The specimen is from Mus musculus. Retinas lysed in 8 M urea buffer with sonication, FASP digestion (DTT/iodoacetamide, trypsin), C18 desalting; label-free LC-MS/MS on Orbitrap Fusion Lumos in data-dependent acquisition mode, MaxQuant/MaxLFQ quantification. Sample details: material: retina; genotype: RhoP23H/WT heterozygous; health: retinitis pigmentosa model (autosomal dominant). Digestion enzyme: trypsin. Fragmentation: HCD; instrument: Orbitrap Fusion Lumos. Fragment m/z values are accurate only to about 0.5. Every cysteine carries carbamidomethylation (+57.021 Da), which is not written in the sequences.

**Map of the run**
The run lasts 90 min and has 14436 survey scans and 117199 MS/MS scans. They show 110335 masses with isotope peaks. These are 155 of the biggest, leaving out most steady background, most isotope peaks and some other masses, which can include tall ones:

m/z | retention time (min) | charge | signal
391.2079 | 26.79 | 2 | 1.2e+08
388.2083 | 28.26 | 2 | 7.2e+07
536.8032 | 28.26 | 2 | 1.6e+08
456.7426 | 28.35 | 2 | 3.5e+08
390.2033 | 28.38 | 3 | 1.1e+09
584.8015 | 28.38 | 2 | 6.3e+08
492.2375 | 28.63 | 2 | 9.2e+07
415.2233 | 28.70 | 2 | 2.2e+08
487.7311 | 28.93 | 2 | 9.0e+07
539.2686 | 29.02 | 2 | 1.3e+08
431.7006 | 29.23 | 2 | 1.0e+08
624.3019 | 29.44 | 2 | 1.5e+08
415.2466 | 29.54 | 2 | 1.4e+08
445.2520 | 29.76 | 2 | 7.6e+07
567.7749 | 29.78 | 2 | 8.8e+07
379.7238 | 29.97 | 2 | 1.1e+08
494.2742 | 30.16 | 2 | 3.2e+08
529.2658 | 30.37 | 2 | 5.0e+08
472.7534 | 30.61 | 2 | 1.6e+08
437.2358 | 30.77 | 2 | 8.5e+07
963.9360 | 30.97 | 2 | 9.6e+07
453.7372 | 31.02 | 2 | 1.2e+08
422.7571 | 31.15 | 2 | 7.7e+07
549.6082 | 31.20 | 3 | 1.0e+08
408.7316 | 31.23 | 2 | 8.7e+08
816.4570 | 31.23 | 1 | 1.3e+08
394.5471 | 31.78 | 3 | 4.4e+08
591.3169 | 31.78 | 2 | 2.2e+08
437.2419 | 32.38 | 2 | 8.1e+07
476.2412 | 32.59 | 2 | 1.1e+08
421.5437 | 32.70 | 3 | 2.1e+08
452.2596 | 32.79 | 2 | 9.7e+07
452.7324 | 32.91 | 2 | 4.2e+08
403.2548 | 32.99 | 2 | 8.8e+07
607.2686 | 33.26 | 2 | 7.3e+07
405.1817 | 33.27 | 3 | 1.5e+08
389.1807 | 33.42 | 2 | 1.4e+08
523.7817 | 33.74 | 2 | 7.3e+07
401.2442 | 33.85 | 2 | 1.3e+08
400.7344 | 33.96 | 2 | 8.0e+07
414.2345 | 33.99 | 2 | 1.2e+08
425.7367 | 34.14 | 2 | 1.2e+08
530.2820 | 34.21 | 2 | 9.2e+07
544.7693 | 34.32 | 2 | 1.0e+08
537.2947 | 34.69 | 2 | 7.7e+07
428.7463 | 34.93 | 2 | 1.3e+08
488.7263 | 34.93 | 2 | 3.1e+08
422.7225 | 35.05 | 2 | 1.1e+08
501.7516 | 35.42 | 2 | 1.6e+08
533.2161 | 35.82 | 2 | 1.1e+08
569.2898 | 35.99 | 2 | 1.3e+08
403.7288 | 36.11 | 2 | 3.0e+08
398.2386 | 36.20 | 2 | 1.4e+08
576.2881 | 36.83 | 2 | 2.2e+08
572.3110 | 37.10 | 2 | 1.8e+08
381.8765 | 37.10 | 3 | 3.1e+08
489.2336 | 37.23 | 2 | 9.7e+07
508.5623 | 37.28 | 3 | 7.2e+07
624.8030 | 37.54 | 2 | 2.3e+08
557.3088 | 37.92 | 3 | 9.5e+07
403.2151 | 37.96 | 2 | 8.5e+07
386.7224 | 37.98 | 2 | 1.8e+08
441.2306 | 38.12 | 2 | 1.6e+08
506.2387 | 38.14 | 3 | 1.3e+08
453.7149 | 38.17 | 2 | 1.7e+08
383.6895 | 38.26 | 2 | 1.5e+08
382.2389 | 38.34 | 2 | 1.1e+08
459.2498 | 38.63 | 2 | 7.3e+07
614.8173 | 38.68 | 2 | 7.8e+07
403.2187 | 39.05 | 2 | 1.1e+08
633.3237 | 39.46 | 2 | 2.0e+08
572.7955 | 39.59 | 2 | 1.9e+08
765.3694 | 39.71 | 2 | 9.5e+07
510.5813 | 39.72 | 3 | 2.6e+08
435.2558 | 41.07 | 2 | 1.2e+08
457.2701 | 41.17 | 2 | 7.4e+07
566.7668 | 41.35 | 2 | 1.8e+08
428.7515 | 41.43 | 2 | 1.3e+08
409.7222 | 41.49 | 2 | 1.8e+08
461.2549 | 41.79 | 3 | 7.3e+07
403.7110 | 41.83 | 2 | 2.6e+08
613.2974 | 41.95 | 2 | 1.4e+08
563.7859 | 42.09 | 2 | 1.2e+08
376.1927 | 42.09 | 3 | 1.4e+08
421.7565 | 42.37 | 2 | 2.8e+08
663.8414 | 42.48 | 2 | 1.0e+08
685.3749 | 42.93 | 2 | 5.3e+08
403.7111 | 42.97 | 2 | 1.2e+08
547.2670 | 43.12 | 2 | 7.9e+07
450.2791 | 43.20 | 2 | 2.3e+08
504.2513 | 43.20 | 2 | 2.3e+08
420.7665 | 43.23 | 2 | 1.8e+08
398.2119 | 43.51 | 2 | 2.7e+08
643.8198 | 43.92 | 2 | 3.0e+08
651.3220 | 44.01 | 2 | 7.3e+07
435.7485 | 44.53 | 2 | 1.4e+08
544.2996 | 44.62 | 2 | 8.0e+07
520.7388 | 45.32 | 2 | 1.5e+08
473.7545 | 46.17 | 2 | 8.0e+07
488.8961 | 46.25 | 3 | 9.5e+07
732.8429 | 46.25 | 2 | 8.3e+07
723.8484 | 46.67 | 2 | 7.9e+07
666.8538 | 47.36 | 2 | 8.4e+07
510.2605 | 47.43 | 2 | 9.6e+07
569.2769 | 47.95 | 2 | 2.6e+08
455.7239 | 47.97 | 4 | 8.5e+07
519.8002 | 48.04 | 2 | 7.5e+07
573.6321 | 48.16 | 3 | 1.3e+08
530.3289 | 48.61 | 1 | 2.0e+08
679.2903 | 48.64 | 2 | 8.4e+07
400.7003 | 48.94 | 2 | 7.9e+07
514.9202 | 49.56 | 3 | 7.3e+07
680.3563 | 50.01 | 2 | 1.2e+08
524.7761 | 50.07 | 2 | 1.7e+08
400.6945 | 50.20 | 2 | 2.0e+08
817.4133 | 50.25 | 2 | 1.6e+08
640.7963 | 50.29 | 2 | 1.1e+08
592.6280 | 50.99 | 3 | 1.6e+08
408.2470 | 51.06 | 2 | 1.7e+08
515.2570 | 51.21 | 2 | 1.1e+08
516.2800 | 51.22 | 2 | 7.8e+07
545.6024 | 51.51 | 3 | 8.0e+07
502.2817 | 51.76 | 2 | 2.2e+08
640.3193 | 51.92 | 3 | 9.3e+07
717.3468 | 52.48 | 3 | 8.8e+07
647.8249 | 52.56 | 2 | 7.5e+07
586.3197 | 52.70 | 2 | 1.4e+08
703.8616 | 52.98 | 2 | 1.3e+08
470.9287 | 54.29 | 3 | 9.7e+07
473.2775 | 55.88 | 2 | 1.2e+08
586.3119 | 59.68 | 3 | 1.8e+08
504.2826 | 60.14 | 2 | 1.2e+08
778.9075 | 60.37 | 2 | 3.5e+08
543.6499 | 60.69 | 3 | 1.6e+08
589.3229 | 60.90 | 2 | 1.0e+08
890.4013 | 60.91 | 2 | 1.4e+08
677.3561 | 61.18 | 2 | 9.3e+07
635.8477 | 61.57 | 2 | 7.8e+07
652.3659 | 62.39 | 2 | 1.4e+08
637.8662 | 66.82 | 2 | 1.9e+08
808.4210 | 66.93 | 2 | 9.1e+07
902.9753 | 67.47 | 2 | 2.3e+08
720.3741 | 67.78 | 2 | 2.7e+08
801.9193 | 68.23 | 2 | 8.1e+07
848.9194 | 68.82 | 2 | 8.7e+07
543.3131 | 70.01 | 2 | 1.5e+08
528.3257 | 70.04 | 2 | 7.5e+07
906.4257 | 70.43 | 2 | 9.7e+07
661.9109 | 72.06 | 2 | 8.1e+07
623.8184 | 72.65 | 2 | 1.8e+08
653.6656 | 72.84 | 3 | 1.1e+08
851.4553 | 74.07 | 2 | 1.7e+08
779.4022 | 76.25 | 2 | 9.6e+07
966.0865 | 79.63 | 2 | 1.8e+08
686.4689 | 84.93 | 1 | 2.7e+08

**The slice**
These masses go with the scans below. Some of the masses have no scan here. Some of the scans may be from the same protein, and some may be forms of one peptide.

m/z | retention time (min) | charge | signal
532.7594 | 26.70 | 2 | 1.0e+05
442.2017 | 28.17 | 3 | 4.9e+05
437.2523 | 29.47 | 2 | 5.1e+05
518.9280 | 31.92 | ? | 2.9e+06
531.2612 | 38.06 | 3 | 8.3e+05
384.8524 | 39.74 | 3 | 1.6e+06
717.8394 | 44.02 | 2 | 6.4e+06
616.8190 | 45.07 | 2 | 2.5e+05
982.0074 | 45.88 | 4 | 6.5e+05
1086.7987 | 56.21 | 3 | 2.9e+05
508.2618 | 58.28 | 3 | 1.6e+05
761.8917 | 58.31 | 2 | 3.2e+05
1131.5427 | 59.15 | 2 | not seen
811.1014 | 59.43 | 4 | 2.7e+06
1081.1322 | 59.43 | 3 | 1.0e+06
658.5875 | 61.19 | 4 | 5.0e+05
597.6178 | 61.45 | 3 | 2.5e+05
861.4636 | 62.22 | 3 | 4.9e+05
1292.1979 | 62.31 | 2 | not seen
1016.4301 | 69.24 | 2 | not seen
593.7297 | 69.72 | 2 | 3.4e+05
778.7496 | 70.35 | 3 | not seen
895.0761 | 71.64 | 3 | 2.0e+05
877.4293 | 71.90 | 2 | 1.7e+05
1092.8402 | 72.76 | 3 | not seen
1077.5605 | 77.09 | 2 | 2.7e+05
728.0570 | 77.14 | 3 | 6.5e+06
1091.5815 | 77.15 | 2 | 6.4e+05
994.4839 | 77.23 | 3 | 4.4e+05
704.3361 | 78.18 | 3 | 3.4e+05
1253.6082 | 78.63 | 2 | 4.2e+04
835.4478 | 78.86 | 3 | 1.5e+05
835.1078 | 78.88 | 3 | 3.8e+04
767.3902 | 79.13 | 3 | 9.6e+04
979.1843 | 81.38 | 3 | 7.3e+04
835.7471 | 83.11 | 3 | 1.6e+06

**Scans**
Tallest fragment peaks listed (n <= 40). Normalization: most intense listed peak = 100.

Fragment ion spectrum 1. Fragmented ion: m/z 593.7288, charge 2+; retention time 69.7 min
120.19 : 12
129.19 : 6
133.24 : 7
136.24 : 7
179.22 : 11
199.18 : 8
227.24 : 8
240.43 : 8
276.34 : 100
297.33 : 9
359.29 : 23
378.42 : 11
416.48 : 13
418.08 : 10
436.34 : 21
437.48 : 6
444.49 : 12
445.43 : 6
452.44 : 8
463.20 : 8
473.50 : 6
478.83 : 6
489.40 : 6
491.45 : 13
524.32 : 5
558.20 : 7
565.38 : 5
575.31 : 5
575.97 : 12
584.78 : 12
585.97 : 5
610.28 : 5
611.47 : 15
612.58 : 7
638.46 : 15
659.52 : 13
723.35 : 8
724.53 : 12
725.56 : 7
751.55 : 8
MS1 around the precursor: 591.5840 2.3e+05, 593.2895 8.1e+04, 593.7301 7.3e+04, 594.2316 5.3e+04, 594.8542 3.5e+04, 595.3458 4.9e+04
Marked peaks: [(179.22, "y1"), (276.34, "y2"), (436.34, "y3"), (378.42, "b3"), (491.45, "b4"), (638.46, "b5"), (751.55, "b6"), (473.50, "b4-18"), (133.24, "a1"), (584.78, "parent-18^2"), (120.19, "Imm-F"), (437.48, "y3+i")]
Call: CCGLFICPC
Probability: 99%
Source protein: a variant or close relative of Synaptosomal-associated protein 25 (Snap25, P60879)

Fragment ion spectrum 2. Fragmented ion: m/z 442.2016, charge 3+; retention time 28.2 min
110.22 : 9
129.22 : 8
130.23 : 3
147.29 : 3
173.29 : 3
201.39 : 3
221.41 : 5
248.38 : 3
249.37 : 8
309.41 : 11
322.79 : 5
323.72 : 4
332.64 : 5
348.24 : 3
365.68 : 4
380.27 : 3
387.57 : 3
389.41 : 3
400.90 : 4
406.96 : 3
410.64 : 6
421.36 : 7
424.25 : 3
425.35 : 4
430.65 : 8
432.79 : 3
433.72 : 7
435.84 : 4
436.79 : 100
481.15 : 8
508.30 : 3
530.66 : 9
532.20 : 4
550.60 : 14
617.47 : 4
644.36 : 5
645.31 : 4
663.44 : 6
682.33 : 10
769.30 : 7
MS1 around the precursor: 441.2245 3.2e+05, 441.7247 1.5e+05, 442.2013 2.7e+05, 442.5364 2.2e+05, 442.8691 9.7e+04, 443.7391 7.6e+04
Marked peaks: [(147.29, "y1"), (421.36, "y4"), (550.60, "y5"), (663.44, "y6"), (400.90, "y7^2"), (481.15, "y8^2"), (530.66, "y9^2"), (248.38, "b2-18"), (249.37, "b2-17"), (110.22, "Imm-H")]
Call: QHVCHIEGCGK
Probability: 99%
Source protein: Transcription factor Sp4 (Sp4, Q62445)

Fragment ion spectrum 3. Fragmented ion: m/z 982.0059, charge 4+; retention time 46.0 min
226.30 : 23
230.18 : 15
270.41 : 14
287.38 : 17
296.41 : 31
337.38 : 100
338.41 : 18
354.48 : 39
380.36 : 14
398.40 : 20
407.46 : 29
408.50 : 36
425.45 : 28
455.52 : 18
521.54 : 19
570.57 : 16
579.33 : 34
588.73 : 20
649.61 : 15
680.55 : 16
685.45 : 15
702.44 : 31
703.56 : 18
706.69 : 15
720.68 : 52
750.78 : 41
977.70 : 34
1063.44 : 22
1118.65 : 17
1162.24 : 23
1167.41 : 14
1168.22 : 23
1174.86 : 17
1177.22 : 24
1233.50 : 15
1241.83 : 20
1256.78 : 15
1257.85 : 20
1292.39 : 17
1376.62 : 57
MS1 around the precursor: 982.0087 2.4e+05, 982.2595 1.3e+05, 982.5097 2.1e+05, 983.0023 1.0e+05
Marked peaks: [(1256.78, "y10"), (1177.22, "y21^2"), (226.30, "b2"), (354.48, "b3"), (425.45, "b4"), (720.68, "b7"), (1174.86, "b11"), (337.38, "b3-17"), (407.46, "b4-18"), (408.50, "b4-17"), (702.44, "b7-18"), (703.56, "b7-18+i")]
Call: QPQAPPTPQQTPATQTQGLPTQAQATPQHQQQHLLK with an M+1 precursor
Probability: 10%
Next best: QPQAPPTPQQTPATQ(deam)TQGLPTQAQATPQHQQQHLLK (10%); QPQAPPTPQQTPATQTQGLPTQAQ(deam)ATPQHQQQHLLK (5%); QPQAPPTPQQTPATQTQGLPTQ(deam)AQATPQHQQQHLLK (5%)
Source protein: AP2-associated protein kinase 1 (Aak1, Q3UHJ0), if the peptide is right

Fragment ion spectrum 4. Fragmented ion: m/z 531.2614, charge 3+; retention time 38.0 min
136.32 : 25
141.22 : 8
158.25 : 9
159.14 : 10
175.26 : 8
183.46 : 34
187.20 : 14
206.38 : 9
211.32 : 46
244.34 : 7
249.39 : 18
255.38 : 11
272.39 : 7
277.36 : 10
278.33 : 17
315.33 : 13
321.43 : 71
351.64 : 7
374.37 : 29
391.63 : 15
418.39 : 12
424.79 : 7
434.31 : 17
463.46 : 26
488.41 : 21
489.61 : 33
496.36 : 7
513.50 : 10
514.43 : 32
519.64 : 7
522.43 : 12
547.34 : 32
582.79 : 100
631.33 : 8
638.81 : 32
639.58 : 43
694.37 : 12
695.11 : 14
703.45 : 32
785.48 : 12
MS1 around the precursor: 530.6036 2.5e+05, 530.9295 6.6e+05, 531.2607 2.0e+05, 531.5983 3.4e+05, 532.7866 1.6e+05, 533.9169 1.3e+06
Marked peaks: none made
Call: unassigned

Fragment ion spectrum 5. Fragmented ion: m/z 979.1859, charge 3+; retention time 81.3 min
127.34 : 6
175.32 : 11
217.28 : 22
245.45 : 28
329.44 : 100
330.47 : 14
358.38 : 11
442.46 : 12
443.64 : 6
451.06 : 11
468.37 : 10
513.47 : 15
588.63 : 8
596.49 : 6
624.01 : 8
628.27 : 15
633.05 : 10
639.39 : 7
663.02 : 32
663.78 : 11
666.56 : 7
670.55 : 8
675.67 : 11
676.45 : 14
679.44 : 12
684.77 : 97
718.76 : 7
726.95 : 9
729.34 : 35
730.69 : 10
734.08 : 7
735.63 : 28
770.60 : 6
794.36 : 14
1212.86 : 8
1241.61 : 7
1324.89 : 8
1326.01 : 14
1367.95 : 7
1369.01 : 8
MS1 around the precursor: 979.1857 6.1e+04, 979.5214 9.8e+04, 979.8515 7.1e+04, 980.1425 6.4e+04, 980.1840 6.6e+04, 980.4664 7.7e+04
Marked peaks: [(175.32, "y1"), (329.44, "y3"), (442.46, "y4"), (513.47, "y5"), (628.27, "y6"), (729.34, "y7"), (1367.95, "y13"), (684.77, "y13^2"), (734.08, "y14^2"), (245.45, "b2"), (358.38, "b3"), (1212.86, "b11"), (735.63, "b13^2"), (675.67, "y13-18^2"), (217.28, "a2"), (451.06, "y8^2 or y13-18^3")]
Call: MLISSEDVLHSWAVPSLGLK(carb)TDAIPGR
Probability: 35%
Source protein: Cytochrome c oxidase subunit 2 (Mtco2, P00405), if the peptide is right

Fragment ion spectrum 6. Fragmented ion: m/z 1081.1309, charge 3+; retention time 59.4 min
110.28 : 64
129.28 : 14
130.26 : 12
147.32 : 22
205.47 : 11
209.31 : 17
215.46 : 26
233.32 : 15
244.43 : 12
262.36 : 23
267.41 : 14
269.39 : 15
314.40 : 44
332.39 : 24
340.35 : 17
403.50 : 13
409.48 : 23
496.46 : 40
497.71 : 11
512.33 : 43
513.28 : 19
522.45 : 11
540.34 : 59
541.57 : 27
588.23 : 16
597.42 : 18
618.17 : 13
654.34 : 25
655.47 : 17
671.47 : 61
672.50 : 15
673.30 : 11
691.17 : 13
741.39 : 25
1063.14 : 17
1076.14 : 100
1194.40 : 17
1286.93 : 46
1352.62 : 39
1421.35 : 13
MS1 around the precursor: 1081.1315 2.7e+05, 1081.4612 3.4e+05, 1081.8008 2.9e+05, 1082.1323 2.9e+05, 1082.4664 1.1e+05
Marked peaks: [(147.32, "y1"), (262.36, "y2"), (409.48, "y3"), (496.46, "y4"), (597.42, "y5"), (654.34, "y6"), (741.39, "y7"), (233.32, "b2"), (332.39, "b3"), (403.50, "b4"), (540.34, "b5"), (671.47, "b6"), (129.28, "y1-18"), (244.43, "y2-18"), (314.40, "b3-18"), (522.45, "b5-18"), (205.47, "y3^2 or a2"), (110.28, "Imm-H"), (672.50, "b6+i")]
Call: MTVAHMWFDNQIHEADTTEDQSGTSFDK
Probability: 90%
Source protein: Sodium/potassium-transporting ATPase subunit alpha-3 (Atp1a3, Q6PIC6)

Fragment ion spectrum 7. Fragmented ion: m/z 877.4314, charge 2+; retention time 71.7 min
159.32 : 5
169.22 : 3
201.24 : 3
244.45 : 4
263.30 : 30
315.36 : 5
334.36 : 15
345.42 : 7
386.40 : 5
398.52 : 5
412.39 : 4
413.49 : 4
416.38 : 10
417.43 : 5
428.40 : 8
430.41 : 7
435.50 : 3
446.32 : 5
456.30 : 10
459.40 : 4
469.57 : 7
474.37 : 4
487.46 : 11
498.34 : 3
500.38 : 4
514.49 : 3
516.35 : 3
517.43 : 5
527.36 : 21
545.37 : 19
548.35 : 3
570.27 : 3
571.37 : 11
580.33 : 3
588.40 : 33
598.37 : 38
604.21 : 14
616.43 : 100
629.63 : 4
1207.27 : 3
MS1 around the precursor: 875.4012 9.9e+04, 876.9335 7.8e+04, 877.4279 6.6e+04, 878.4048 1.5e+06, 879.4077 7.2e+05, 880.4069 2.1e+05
Marked peaks: none made
Call: unknown

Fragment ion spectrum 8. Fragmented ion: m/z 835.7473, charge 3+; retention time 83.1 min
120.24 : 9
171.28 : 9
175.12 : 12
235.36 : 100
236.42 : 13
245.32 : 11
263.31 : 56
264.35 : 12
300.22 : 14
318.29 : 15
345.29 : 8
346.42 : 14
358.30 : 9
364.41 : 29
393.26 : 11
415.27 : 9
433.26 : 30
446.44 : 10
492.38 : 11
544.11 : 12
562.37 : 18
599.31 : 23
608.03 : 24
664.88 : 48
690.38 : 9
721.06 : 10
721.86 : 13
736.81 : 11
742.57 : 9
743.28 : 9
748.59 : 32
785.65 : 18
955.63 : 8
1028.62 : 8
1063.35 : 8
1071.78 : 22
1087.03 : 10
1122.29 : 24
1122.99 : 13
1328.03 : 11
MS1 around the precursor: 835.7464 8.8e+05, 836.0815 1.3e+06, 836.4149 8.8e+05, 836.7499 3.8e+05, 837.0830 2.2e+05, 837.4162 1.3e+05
Marked peaks: [(175.12, "y1"), (393.26, "y3"), (492.38, "y4"), (544.11, "y9^2"), (608.03, "y10^2"), (1328.03, "y11"), (721.06, "y12^2"), (785.65, "y13^2"), (1071.78, "y18^2"), (748.59, "y19^3"), (263.31, "b2"), (364.41, "b3"), (955.63, "y8-17"), (245.32, "b2-18"), (346.42, "b3-18"), (433.26, "b4-18"), (562.37, "b5-18"), (690.38, "b6-18"), (235.36, "a2"), (120.24, "Imm-F")]
Call: DFTSEQIDEILQNHTEIVFAR
Probability: 99%
Source protein: Sodium/potassium-transporting ATPase subunit alpha-3 (Atp1a3, Q6PIC6)

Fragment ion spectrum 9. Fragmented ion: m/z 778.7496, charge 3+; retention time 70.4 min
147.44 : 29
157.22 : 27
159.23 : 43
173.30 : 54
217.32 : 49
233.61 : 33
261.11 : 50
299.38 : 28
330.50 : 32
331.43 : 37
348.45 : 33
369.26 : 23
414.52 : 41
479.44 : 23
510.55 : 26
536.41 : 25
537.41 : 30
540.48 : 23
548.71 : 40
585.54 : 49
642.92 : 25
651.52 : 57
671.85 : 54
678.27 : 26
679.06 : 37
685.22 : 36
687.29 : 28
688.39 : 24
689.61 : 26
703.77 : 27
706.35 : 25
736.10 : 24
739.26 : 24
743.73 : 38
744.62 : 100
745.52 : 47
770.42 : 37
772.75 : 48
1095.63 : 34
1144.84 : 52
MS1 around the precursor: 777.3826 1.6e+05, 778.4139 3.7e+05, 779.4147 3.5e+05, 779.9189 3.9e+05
Marked peaks: [(147.44, "y1"), (331.43, "y3"), (744.62, "y7"), (299.38, "b3"), (510.55, "b11^2"), (703.77, "b15^2"), (739.26, "b16^2"), (772.75, "parent-18^3"), (745.52, "y7+i")]
Call: IGQGASGTVFTATDVALGQEVAIK with an M+1 precursor
Probability: 60%
Source protein: Serine/threonine-protein kinase PAK 2 (Pak2, Q8CIN4), if the peptide is right

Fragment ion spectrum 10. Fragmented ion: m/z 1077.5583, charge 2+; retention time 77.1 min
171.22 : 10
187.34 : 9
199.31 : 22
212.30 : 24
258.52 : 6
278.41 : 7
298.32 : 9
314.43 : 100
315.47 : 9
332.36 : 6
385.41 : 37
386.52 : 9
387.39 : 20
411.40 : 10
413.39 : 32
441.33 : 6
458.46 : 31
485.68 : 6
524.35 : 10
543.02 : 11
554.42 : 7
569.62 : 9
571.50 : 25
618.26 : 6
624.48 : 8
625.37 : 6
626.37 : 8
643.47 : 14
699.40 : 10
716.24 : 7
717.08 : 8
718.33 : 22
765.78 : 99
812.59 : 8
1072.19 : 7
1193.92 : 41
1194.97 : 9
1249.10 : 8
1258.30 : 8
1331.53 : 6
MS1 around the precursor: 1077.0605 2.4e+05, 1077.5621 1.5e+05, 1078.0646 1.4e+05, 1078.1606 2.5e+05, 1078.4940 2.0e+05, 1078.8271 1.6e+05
Marked peaks: [(718.33, "y6"), (717.08, "y12^2"), (765.78, "y13^2"), (199.31, "b2"), (314.43, "b3"), (413.39, "b4"), (624.48, "b6"), (1193.92, "b11"), (171.22, "a2"), (385.41, "a4"), (1194.97, "b11+i")]
Call: VVDVPNPPFDLELTNQLDK with an M+1 precursor
Probability: 50%
Next best: VVDVPN(deam)PPFDLELTNQLDK (10%)
Source protein: a variant or close relative of Neuronal cell adhesion molecule (Nrcam, Q810U4), if the peptide is right

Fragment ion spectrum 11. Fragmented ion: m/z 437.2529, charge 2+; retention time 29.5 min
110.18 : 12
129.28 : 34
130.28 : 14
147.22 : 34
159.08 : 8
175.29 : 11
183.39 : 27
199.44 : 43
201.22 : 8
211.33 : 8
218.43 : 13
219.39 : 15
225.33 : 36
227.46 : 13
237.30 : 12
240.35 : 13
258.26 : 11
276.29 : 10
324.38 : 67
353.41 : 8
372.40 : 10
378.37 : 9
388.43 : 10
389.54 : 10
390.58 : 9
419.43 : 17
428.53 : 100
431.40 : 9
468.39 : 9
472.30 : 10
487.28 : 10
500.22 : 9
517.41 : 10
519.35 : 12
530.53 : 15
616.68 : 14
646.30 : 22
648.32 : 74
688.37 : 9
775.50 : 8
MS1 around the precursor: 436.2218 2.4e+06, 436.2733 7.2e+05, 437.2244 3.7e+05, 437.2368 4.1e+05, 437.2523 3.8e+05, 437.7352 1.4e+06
Marked peaks: none made
Call: no confident match

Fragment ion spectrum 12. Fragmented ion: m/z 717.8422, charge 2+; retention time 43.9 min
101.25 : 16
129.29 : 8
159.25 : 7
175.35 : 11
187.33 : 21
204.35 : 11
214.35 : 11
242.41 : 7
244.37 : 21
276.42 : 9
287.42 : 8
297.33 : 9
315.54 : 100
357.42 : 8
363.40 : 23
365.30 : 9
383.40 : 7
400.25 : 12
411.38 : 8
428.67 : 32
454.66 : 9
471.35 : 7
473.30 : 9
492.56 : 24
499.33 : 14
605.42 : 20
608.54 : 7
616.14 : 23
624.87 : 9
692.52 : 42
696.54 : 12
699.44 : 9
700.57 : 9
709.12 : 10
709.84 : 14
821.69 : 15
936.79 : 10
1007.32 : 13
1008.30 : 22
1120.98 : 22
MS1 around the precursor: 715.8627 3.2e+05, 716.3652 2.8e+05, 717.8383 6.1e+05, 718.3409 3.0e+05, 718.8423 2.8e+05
Marked peaks: [(175.35, "y1"), (276.42, "y2"), (363.40, "y3"), (492.56, "y4"), (605.42, "y5"), (692.52, "y6"), (821.69, "y7"), (936.79, "y8"), (1120.98, "y10"), (187.33, "b2"), (315.54, "b3"), (428.67, "b4"), (499.33, "b5"), (616.14, "y11-18^2"), (297.33, "b3-18"), (411.38, "b4-17"), (159.25, "a2"), (287.42, "a3"), (471.35, "a5"), (709.12, "parent-18^2")]
Call: ADQLADESLESTR
Probability: 99%
Source protein: Synaptosomal-associated protein 25 (Snap25, P60879)

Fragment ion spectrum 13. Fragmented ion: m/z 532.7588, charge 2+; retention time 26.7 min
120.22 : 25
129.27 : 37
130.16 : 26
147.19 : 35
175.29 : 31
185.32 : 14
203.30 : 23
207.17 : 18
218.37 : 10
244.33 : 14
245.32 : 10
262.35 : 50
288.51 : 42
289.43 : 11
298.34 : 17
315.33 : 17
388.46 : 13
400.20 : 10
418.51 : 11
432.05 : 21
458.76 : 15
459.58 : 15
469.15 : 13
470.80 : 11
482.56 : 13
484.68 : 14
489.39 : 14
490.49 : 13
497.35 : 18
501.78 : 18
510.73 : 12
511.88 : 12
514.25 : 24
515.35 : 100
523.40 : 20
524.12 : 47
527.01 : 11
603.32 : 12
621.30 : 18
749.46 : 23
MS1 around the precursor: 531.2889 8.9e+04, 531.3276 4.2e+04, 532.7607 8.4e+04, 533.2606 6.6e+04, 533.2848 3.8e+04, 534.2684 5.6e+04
Marked peaks: [(147.19, "y1"), (262.35, "y2"), (621.30, "y5"), (749.46, "y6"), (432.05, "y7^2"), (482.56, "y8^2"), (203.30, "b2"), (129.27, "y1-18"), (603.32, "y5-18"), (298.34, "b3-18"), (175.29, "a2"), (524.12, "parent-18^2")]
Call: TTLKEDDDK
Probability: 99%
Source protein: Cytoskeleton-associated protein 5 (Ckap5, A2AGT5)

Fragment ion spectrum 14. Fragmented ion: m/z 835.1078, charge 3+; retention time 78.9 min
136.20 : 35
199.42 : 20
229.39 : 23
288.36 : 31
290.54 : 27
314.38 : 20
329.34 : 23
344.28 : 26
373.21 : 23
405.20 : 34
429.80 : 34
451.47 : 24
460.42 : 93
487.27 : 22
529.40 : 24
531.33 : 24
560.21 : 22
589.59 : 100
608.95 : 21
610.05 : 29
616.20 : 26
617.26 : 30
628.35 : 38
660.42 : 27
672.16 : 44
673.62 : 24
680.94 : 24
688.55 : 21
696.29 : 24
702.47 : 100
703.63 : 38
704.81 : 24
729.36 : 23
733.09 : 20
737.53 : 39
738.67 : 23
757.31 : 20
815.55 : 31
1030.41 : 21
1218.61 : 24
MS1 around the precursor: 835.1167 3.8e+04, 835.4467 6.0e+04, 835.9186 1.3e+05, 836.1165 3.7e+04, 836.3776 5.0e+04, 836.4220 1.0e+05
Marked peaks: [(460.42, "y4"), (589.59, "y5"), (702.47, "y6"), (815.55, "y7"), (1030.41, "y9"), (531.33, "b5"), (660.42, "b6"), (487.27, "b9^2"), (617.26, "b12^2"), (680.94, "b13^2"), (737.53, "b14^2"), (672.16, "b13-18^2"), (703.63, "y6+i")]
Call: KSDVTETLVTGTQLSQLIEGLDR
Probability: 90%
Source protein: Neogenin (Neo1, P97798)

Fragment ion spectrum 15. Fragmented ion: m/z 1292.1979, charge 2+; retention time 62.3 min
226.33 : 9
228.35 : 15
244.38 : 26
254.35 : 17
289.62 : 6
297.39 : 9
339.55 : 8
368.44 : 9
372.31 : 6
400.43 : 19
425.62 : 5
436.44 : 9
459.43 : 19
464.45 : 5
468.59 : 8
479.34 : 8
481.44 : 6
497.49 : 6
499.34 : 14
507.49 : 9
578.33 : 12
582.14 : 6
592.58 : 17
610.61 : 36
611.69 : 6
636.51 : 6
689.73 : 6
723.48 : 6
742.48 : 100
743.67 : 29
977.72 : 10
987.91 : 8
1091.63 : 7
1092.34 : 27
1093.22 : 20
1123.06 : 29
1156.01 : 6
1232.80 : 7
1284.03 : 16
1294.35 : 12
Marked peaks: [(459.43, "y4"), (742.48, "y7"), (1092.34, "y22^2"), (400.43, "b4"), (497.49, "b5"), (610.61, "b6"), (977.72, "b10"), (226.33, "y2-18"), (1232.80, "y12-18"), (254.35, "b3-18"), (479.34, "b5-18"), (592.58, "b6-18"), (689.73, "b7-18"), (244.38, "y2 or a3"), (611.69, "b6+i"), (743.67, "y7+i")]
Call: ATVQPLPQAAGPSNQPGLLPSVSQPK with an M+1 precursor
Probability: 75%
Next best: ATVQPLPQAAGPSN(deam)QPGLLPSVSQPK (10%)
Source protein: AP2-associated protein kinase 1 (Aak1, Q3UHJ0)

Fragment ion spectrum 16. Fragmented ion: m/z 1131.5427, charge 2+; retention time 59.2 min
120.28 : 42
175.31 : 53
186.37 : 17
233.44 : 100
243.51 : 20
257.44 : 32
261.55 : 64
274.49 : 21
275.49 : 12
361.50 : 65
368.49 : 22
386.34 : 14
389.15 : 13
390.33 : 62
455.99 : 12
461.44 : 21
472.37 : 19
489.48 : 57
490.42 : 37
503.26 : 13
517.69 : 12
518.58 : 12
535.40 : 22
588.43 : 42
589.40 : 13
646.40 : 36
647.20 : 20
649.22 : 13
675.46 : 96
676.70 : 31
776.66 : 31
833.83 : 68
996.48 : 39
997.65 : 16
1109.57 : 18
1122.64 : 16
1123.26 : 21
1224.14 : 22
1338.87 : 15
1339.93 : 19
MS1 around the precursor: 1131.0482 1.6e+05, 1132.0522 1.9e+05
Marked peaks: [(175.31, "y1"), (274.49, "y2"), (361.50, "y3"), (489.48, "y4"), (588.43, "y5"), (675.46, "y6"), (776.66, "y7"), (833.83, "y8"), (996.48, "y9"), (1109.57, "y10"), (1338.87, "y12"), (261.55, "b2"), (390.33, "b3"), (461.44, "b4"), (518.58, "b5"), (646.40, "b6"), (472.37, "y4-17"), (243.51, "b2-18"), (233.44, "a2"), (589.40, "y5+i"), (997.65, "y9+i")]
Call: FIEAGQYNDNLYGTSVQSVR with an M+1 precursor
Probability: 40%
Next best: FIEAGQYNDN(deam)LYGTSVQSVR (25%); FIEAGQYN(deam)DNLYGTSVQSVR (15%); FIEAGQ(deam)YNDNLYGTSVQSVR (5%)
Source protein: Disks large homolog 2 (Dlg2, Q91XM9)

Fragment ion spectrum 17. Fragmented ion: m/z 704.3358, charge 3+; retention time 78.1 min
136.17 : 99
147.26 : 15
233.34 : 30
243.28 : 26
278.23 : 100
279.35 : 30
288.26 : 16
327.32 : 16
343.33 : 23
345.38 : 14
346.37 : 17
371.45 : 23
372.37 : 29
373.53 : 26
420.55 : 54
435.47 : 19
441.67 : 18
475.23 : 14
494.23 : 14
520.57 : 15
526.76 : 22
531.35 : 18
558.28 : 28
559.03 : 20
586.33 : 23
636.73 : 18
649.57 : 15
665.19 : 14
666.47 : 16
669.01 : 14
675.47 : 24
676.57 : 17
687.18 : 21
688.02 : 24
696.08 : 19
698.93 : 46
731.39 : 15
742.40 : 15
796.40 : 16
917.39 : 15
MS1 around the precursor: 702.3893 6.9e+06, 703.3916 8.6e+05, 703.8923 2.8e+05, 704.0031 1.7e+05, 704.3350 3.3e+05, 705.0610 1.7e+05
Marked peaks: [(147.26, "y1"), (371.45, "y3"), (531.35, "y4"), (494.23, "y8^2"), (731.39, "y12^2"), (917.39, "y15^2"), (278.23, "b2"), (520.57, "y9-18^2 or b4"), (136.17, "Imm-Y")]
Call: YNLEELYQAVENLCSHK with an M+1 precursor
Probability: 45%
Next best: YNLEELYQAVEN(deam)LCSHK (30%); YNLEELYQ(deam)AVENLCSHK (10%)
Source protein: Cullin-4A (Cul4a, Q3TCH7) (or a close relative)

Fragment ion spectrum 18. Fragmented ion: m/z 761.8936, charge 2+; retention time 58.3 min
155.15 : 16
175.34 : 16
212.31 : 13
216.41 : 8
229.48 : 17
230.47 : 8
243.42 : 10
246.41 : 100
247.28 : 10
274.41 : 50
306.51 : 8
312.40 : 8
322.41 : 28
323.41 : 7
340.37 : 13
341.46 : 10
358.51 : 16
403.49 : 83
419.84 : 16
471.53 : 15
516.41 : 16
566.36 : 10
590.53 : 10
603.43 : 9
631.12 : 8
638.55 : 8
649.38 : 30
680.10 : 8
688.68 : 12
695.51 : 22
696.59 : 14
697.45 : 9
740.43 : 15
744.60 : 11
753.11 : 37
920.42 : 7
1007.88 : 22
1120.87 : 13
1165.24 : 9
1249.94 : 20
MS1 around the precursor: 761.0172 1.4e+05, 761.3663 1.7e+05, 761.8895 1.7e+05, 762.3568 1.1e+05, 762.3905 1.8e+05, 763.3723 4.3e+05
Marked peaks: [(175.34, "y1"), (306.51, "y2"), (590.53, "y4"), (1007.88, "y9"), (1120.87, "y10"), (1249.94, "y11"), (274.41, "b2"), (403.49, "b3"), (516.41, "b4"), (603.43, "b5"), (246.41, "a2"), (753.11, "parent-18^2")]
Call: CIELSSGSVK(carb)LMR
Probability: 85%
Source protein: Sodium/potassium-transporting ATPase subunit alpha-3 (Atp1a3, Q6PIC6)

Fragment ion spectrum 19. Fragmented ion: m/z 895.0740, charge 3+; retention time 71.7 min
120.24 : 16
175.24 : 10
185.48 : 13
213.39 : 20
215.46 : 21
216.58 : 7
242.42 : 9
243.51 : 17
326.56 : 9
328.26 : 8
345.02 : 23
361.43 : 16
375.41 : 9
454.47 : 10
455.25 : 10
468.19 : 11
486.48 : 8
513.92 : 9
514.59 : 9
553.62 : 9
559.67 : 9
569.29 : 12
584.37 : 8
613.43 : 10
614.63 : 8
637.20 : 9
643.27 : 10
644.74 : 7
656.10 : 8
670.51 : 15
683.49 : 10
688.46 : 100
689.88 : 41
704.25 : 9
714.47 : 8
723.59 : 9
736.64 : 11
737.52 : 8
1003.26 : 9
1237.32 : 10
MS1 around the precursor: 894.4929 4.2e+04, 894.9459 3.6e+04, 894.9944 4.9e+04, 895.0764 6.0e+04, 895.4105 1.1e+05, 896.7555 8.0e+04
Marked peaks: [(175.24, "y1"), (361.43, "y3"), (688.46, "y6"), (345.02, "y6^2"), (486.48, "b4"), (670.51, "y6-18"), (120.24, "Imm-F")]
Call: EIENYPHFFLDFENAQPTEGER with an M+1 precursor
Probability: 55%
Source protein: CYFIP-related Rac1 interactor A (Cyria, Q8BHZ0), if the peptide is right

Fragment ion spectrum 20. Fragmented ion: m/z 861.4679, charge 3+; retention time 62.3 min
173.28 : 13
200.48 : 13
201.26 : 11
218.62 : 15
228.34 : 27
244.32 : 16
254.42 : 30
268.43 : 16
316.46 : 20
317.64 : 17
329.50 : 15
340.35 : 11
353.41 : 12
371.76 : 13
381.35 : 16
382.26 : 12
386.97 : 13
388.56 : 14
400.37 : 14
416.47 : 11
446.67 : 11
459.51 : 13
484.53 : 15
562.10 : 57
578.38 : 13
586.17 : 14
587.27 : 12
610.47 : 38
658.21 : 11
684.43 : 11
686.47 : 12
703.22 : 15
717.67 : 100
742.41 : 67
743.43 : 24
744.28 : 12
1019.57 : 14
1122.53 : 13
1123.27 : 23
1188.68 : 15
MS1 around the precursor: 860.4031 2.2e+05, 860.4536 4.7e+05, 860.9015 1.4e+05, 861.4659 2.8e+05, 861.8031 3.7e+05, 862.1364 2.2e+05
Marked peaks: [(244.32, "y2"), (459.51, "y4"), (742.41, "y7"), (371.76, "y7^2"), (1122.53, "y11"), (562.10, "y11^2"), (173.28, "b2"), (400.37, "b4"), (610.47, "b6"), (717.67, "y14-18^2"), (254.42, "b3-18"), (658.21, "b14-18^2"), (743.43, "y7+i")]
Call: ATVQPLPQAAGPSNQPGLLPSVSQPK
Probability: 90%
Source protein: AP2-associated protein kinase 1 (Aak1, Q3UHJ0)

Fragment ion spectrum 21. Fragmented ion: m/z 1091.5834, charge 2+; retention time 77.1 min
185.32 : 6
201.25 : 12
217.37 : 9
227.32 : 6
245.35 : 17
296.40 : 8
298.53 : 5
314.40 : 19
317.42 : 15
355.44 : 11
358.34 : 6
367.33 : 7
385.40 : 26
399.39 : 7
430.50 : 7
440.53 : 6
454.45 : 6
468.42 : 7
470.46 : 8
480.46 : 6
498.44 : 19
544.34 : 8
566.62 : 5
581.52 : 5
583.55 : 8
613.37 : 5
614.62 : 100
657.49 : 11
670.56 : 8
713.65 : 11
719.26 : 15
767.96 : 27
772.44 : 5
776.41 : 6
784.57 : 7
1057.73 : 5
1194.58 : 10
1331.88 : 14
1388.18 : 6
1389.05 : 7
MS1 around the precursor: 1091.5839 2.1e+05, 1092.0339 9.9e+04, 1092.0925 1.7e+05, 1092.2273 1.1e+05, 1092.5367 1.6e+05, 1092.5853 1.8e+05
Marked peaks: [(317.42, "y3"), (430.50, "y4"), (614.62, "y6"), (713.65, "y7"), (784.57, "y8"), (1057.73, "y10"), (245.35, "b2"), (358.34, "b3"), (776.41, "b7"), (1389.05, "y13-18"), (227.32, "b2-18"), (217.37, "a2")]
Call: MLISSEDVLHSWAVPSLGLK
Probability: 99%
Source protein: Cytochrome c oxidase subunit 2 (Mtco2, P00405)

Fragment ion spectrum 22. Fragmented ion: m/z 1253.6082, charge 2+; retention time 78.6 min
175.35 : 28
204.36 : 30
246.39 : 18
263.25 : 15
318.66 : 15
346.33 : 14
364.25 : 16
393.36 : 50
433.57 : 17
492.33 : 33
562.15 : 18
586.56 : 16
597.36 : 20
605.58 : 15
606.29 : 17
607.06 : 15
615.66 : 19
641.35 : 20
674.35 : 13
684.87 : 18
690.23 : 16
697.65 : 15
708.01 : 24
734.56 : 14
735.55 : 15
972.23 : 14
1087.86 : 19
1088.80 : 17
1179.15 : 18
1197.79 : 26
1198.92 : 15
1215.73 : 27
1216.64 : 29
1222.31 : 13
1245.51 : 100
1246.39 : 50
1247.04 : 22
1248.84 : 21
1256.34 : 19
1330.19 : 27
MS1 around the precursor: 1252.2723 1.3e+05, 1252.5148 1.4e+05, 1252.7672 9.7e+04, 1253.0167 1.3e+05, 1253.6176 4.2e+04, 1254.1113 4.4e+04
Compared with scan 8, the neutral mass is about 0.98 Da heavier. Shared peaks include scan 8's b2, b3, y1, y3 and y4.
Marked peaks: [(175.35, "y1"), (246.39, "y2"), (393.36, "y3"), (492.33, "y4"), (605.58, "y5"), (734.56, "y6"), (1087.86, "y9"), (1215.73, "y10"), (263.25, "b2"), (364.25, "b3"), (1197.79, "y10-18"), (346.33, "b3-18"), (562.15, "b5-18"), (690.23, "b6-18"), (1198.92, "y10-18+i")]
Call: DFTSEQIDEILQN(deam)HTEIVFAR
Probability: 85%
Next best: DFTSEQIDEILQ(deam)NHTEIVFAR (10%)
Source protein: Sodium/potassium-transporting ATPase subunit alpha-3 (Atp1a3, Q6PIC6)

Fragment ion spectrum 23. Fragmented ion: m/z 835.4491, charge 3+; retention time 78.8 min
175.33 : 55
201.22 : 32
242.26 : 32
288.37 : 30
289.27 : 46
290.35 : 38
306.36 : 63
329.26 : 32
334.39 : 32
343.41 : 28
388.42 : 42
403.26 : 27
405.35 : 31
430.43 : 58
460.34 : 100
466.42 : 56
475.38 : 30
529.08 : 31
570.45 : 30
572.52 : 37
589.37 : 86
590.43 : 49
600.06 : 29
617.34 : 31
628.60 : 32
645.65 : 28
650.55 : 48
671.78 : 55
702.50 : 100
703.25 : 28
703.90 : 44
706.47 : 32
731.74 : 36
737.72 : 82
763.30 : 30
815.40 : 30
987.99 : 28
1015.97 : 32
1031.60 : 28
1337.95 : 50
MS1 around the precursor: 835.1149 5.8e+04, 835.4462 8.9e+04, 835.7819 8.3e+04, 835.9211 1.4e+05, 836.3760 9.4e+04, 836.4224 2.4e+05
Marked peaks: [(175.33, "y1"), (403.26, "y3"), (460.34, "y4"), (589.37, "y5"), (702.50, "y6"), (430.43, "b4"), (737.72, "b14^2"), (815.40, "y7 or y15^2")]
Call: KSDVTETLVTGTQLSQLIEGLDR with an M+1 precursor
Probability: 85%
Source protein: Neogenin (Neo1, P97798)

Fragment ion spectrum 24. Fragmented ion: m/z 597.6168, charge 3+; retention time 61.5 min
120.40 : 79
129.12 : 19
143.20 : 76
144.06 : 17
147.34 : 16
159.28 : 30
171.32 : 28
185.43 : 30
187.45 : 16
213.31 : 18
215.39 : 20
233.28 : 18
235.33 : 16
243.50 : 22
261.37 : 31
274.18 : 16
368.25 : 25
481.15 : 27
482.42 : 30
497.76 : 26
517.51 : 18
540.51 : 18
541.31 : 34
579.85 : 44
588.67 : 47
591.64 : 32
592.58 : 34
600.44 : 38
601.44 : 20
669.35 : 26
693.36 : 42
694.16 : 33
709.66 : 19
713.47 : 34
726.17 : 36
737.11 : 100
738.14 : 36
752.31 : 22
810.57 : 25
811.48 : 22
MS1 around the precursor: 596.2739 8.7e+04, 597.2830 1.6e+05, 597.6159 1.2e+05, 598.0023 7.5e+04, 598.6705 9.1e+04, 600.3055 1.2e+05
Marked peaks: [(147.34, "y1"), (261.37, "y2"), (600.44, "y10^2"), (693.36, "y11^2"), (737.11, "y12^2"), (810.57, "y13^2"), (171.32, "b2"), (143.20, "a2"), (120.40, "Imm-F"), (159.28, "Imm-W")]
Call: GIFSWACVNHELDNK with an M+1 precursor
Probability: 70%
Source protein: Retinal guanylyl cyclase 2 (Gucy2f, Q5SDA5), if the peptide is right

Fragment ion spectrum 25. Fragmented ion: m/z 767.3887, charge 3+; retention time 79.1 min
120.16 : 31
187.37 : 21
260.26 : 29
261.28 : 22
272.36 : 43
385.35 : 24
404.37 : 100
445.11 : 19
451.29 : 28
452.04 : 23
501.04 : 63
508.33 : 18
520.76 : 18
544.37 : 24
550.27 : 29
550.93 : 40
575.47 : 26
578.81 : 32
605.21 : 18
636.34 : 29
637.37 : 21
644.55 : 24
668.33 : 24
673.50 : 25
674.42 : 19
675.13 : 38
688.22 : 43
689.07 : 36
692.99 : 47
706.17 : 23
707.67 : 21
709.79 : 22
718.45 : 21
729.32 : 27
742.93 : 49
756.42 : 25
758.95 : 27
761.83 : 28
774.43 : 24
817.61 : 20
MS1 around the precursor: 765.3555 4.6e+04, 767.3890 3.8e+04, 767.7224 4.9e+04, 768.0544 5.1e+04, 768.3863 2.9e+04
Marked peaks: [(404.37, "y4"), (575.47, "y5"), (817.61, "y7"), (260.26, "b2"), (544.37, "b5"), (673.50, "b6"), (550.27, "b10^2"), (578.81, "b11^2"), (636.34, "b12^2"), (692.99, "b13^2"), (761.83, "parent-18^3")]
Call: MQVNAEEVVVGDLVEIK(carb)GGDR
Probability: 40%
Source protein: Sodium/potassium-transporting ATPase subunit alpha-3 (Atp1a3, Q6PIC6), if the peptide is right

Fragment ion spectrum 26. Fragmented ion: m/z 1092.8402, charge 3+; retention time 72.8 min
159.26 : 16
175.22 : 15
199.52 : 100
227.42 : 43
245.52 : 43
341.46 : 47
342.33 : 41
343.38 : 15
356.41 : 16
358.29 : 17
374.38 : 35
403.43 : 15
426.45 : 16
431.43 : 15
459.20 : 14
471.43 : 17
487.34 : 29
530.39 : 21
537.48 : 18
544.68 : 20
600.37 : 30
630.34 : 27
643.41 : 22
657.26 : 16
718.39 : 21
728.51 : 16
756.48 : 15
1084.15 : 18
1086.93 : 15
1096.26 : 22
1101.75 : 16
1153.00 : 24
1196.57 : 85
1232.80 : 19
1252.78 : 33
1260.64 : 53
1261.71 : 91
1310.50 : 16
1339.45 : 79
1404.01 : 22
Marked peaks: [(175.22, "y1"), (630.34, "y5"), (1101.75, "y9"), (1232.80, "y10"), (1153.00, "y19^2"), (1196.57, "y20^2"), (1310.50, "y22^2"), (1339.45, "y23^2"), (1404.01, "y24^2"), (227.42, "b2"), (471.43, "b4"), (600.37, "b5"), (657.26, "b6"), (756.48, "b7"), (199.52, "a2"), (728.51, "a7"), (1086.93, "parent-18^3")]
Call: IIDEEGVESINDMFHEN(deam)AMLQTENNNLR
Probability: 35%
Next best: IIDEEGVESIN(deam)DMFHENAMLQTENNNLR (30%); IIDEEGVESINDMFHENAMLQTENNNLR with an M+1 precursor (15%)
Source protein: Kinesin-like protein KIF21A (Kif21a, Q9QXL2), if the peptide is right

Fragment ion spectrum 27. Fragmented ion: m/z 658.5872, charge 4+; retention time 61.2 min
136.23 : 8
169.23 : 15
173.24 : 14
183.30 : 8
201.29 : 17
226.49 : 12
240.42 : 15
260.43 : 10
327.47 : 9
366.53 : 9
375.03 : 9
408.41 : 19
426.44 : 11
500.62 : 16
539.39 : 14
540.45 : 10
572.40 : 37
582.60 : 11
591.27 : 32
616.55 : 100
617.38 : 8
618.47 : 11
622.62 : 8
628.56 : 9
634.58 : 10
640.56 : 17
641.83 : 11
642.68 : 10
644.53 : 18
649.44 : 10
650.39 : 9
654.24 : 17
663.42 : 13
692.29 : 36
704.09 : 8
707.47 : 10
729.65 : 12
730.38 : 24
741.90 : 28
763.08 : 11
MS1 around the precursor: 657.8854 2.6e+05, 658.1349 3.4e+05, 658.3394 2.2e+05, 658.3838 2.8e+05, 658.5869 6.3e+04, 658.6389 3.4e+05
Marked peaks: none made
Call: no confident match

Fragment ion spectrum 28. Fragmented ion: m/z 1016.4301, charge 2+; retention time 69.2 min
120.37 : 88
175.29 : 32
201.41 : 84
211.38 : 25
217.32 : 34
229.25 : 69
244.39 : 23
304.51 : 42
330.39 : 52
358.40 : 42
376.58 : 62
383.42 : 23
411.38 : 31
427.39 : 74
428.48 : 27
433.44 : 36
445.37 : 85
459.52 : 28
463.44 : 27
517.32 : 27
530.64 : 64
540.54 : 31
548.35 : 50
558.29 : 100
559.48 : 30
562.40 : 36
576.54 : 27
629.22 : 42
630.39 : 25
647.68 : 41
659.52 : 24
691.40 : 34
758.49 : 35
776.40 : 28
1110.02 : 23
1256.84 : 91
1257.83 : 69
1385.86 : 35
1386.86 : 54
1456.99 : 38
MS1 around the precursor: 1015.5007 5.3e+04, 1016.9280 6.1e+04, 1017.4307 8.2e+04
Marked peaks: [(175.29, "y1"), (304.51, "y2"), (433.44, "y3"), (562.40, "y4"), (691.40, "y5"), (1256.84, "y9"), (629.22, "y9^2"), (1385.86, "y10"), (1456.99, "y11"), (229.25, "b2"), (376.58, "b3"), (463.44, "b4"), (576.54, "b5"), (647.68, "b6"), (211.38, "b2-18"), (358.40, "b3-18"), (445.37, "b4-18"), (201.41, "a2"), (776.40, "b7 or y12-18^2"), (120.37, "Imm-F"), (1257.83, "y9+i")]
Call: EVFSLAEFCEEEEEER
Probability: 99%
Source protein: Protein FAM114A2 (Fam114a2, Q8VE88)

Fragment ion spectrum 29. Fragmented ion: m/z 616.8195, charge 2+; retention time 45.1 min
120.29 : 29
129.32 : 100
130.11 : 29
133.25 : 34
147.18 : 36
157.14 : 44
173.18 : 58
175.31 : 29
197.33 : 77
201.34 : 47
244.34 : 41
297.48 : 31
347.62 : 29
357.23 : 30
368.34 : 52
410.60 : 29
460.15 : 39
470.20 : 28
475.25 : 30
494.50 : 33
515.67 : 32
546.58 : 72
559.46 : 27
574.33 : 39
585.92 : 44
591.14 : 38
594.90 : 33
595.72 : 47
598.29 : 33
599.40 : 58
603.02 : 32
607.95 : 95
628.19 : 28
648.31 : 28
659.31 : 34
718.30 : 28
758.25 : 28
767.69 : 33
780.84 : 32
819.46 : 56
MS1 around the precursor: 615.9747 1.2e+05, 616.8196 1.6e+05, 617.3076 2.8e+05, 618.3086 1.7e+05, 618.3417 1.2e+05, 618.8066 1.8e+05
Marked peaks: [(147.18, "y1"), (475.25, "y4"), (546.58, "y5"), (659.31, "y6"), (819.46, "y7"), (410.60, "y7^2"), (460.15, "y8^2"), (201.34, "b2"), (574.33, "b6"), (758.25, "b8"), (173.18, "a2"), (607.95, "parent-18^2")]
Call: EAGGVCIAQSIK
Probability: 99%
Source protein: Metabotropic glutamate receptor 6 (Grm6, Q5NCH9)

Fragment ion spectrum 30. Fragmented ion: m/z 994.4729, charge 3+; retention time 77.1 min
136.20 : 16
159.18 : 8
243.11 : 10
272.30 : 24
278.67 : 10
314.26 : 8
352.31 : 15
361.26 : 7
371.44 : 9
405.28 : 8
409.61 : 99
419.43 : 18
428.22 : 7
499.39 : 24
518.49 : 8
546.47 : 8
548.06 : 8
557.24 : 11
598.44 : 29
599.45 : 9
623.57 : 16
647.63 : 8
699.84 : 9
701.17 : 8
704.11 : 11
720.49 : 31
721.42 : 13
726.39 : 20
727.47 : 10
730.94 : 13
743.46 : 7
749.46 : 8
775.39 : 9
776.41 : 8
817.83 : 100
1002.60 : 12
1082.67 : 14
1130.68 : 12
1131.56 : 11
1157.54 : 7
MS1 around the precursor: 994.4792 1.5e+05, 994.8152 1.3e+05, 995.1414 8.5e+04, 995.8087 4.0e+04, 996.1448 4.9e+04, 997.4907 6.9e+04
Marked peaks: [(272.30, "y2"), (419.43, "y3"), (623.57, "y5"), (720.49, "y6"), (409.61, "y7^2"), (1002.60, "y9"), (1130.68, "y10"), (704.11, "y12^2"), (352.31, "b3"), (499.39, "b4"), (598.44, "b5"), (726.39, "b6"), (730.94, "b12^2"), (136.20, "Imm-Y"), (159.18, "Imm-W"), (599.45, "b5+i"), (721.42, "y6+i"), (727.47, "b6+i")]
Call: VDHFVQWGVDNYN(deam)YLQNAPPGFFPR
Probability: 40%
Next best: VDHFVQWGVDNYNYLQNAPPGFFPR with an M+1 precursor (20%); VDHFVQWGVDN(deam)YNYLQNAPPGFFPR (15%); VDHFVQWGVDNYNYLQ(deam)NAPPGFFPR (10%)
Source protein: MICOS complex subunit Mic26 (Apoo, Q9DCZ4)

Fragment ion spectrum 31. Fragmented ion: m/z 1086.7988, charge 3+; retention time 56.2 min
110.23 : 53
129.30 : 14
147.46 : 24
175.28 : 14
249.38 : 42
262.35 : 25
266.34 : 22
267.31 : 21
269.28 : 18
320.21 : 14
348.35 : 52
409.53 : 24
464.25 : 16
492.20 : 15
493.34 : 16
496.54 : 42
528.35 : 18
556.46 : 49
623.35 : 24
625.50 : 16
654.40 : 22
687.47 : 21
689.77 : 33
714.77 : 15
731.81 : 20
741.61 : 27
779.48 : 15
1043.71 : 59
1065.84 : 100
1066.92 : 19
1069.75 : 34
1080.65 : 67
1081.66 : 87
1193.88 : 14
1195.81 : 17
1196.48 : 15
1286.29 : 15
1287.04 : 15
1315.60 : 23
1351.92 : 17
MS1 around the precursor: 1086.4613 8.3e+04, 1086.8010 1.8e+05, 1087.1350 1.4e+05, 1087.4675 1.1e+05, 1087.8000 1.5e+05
Marked peaks: [(147.46, "y1"), (262.35, "y2"), (409.53, "y3"), (496.54, "y4"), (654.40, "y6"), (741.61, "y7"), (1315.60, "y12"), (1286.29, "y22^2"), (1351.92, "y23^2"), (249.38, "b2"), (348.35, "b3"), (556.46, "b5"), (687.47, "b6"), (625.50, "b10^2"), (689.77, "b11^2"), (129.30, "y1-18"), (320.21, "a3"), (528.35, "a5"), (1080.65, "parent-18^3"), (110.23, "Imm-H")]
Call: M(ox)TVAHMWFDNQIHEADTTEDQSGTSFDK with an M+1 precursor
Probability: 60%
Next best: M(ox)TVAHMWFDN(deam)QIHEADTTEDQSGTSFDK (15%); M(ox)TVAHMWFDNQ(deam)IHEADTTEDQSGTSFDK (10%)
Source protein: Sodium/potassium-transporting ATPase subunit alpha-3 (Atp1a3, Q6PIC6)

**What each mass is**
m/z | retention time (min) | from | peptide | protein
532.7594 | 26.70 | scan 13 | TTLKEDDDK | Ckap5
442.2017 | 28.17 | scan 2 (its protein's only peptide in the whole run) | QHVCHIEGCGK | Sp4 (rests on one peptide)
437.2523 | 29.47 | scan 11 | unknown | -
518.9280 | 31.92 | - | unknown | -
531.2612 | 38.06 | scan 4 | unknown | -
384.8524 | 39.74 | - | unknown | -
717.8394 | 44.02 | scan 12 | ADQLADESLESTR | Snap25
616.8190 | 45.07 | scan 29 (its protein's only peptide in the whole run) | EAGGVCIAQSIK | Grm6 (rests on one peptide)
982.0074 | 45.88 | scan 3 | QPQAPPTPQQTPATQTQGLPTQAQATPQHQQQHLLK with an M+1 precursor (only a guess) | Aak1, if the peptide is right
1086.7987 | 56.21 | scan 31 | M(ox)TVAHMWFDNQIHEADTTEDQSGTSFDK with an M+1 precursor (modification uncertain) | Atp1a3
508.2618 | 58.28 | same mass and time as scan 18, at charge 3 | CIELSSGSVK(carb)LMR | Atp1a3
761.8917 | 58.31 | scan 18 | CIELSSGSVK(carb)LMR | Atp1a3
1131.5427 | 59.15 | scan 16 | FIEAGQYNDNLYGTSVQSVR with an M+1 precursor (modification uncertain) | Dlg2
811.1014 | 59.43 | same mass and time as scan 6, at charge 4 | MTVAHMWFDNQIHEADTTEDQSGTSFDK | Atp1a3
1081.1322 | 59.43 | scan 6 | MTVAHMWFDNQIHEADTTEDQSGTSFDK | Atp1a3
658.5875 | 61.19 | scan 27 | unknown | -
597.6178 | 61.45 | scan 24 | GIFSWACVNHELDNK with an M+1 precursor (uncertain) | Gucy2f, if the peptide is right
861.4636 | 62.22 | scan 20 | ATVQPLPQAAGPSNQPGLLPSVSQPK | Aak1
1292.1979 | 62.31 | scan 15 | ATVQPLPQAAGPSNQPGLLPSVSQPK with an M+1 precursor (modification uncertain) | Aak1
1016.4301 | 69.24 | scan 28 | EVFSLAEFCEEEEEER | Fam114a2
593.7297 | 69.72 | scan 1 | CCGLFICPC | a variant or close relative of Snap25
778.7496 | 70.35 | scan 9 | IGQGASGTVFTATDVALGQEVAIK with an M+1 precursor (uncertain) | Pak2, if the peptide is right
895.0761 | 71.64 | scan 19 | EIENYPHFFLDFENAQPTEGER with an M+1 precursor (uncertain) | Cyria, if the peptide is right
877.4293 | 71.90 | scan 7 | unknown | -
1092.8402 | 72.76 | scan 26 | IIDEEGVESINDMFHEN(deam)AMLQTENNNLR (only a guess) | Kif21a, if the peptide is right
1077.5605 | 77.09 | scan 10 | VVDVPNPPFDLELTNQLDK with an M+1 precursor (uncertain) | a variant or close relative of Nrcam, if the peptide is right
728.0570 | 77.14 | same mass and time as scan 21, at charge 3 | MLISSEDVLHSWAVPSLGLK | Mtco2
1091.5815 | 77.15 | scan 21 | MLISSEDVLHSWAVPSLGLK | Mtco2
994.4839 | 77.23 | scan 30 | VDHFVQWGVDNYN(deam)YLQNAPPGFFPR (modification uncertain) | Apoo
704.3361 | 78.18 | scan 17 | YNLEELYQAVENLCSHK with an M+1 precursor (modification uncertain) | Cul4a (or a close relative)
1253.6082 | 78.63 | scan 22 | DFTSEQIDEILQN(deam)HTEIVFAR (site uncertain) | Atp1a3
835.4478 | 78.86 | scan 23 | KSDVTETLVTGTQLSQLIEGLDR with an M+1 precursor | Neo1
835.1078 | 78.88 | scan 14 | KSDVTETLVTGTQLSQLIEGLDR | Neo1
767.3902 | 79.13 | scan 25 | MQVNAEEVVVGDLVEIK(carb)GGDR (only a guess) | Atp1a3, if the peptide is right
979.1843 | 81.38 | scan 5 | MLISSEDVLHSWAVPSLGLK(carb)TDAIPGR (only a guess) | Mtco2, if the peptide is right
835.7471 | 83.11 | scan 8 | DFTSEQIDEILQNHTEIVFAR | Atp1a3

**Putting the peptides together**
- Scans 1 and 12: 2 peptides of Synaptosomal-associated protein 25 (Snap25, P60879) or of its close relatives.
- Scans 6, 8, 18, 22 and 31: 3 peptides of Sodium/potassium-transporting ATPase subunit alpha-3 (Atp1a3, Q6PIC6). These scans cover residues 376-403, 449-461 and 662-682 of its 1013 residues. Scan 25 may belong here too.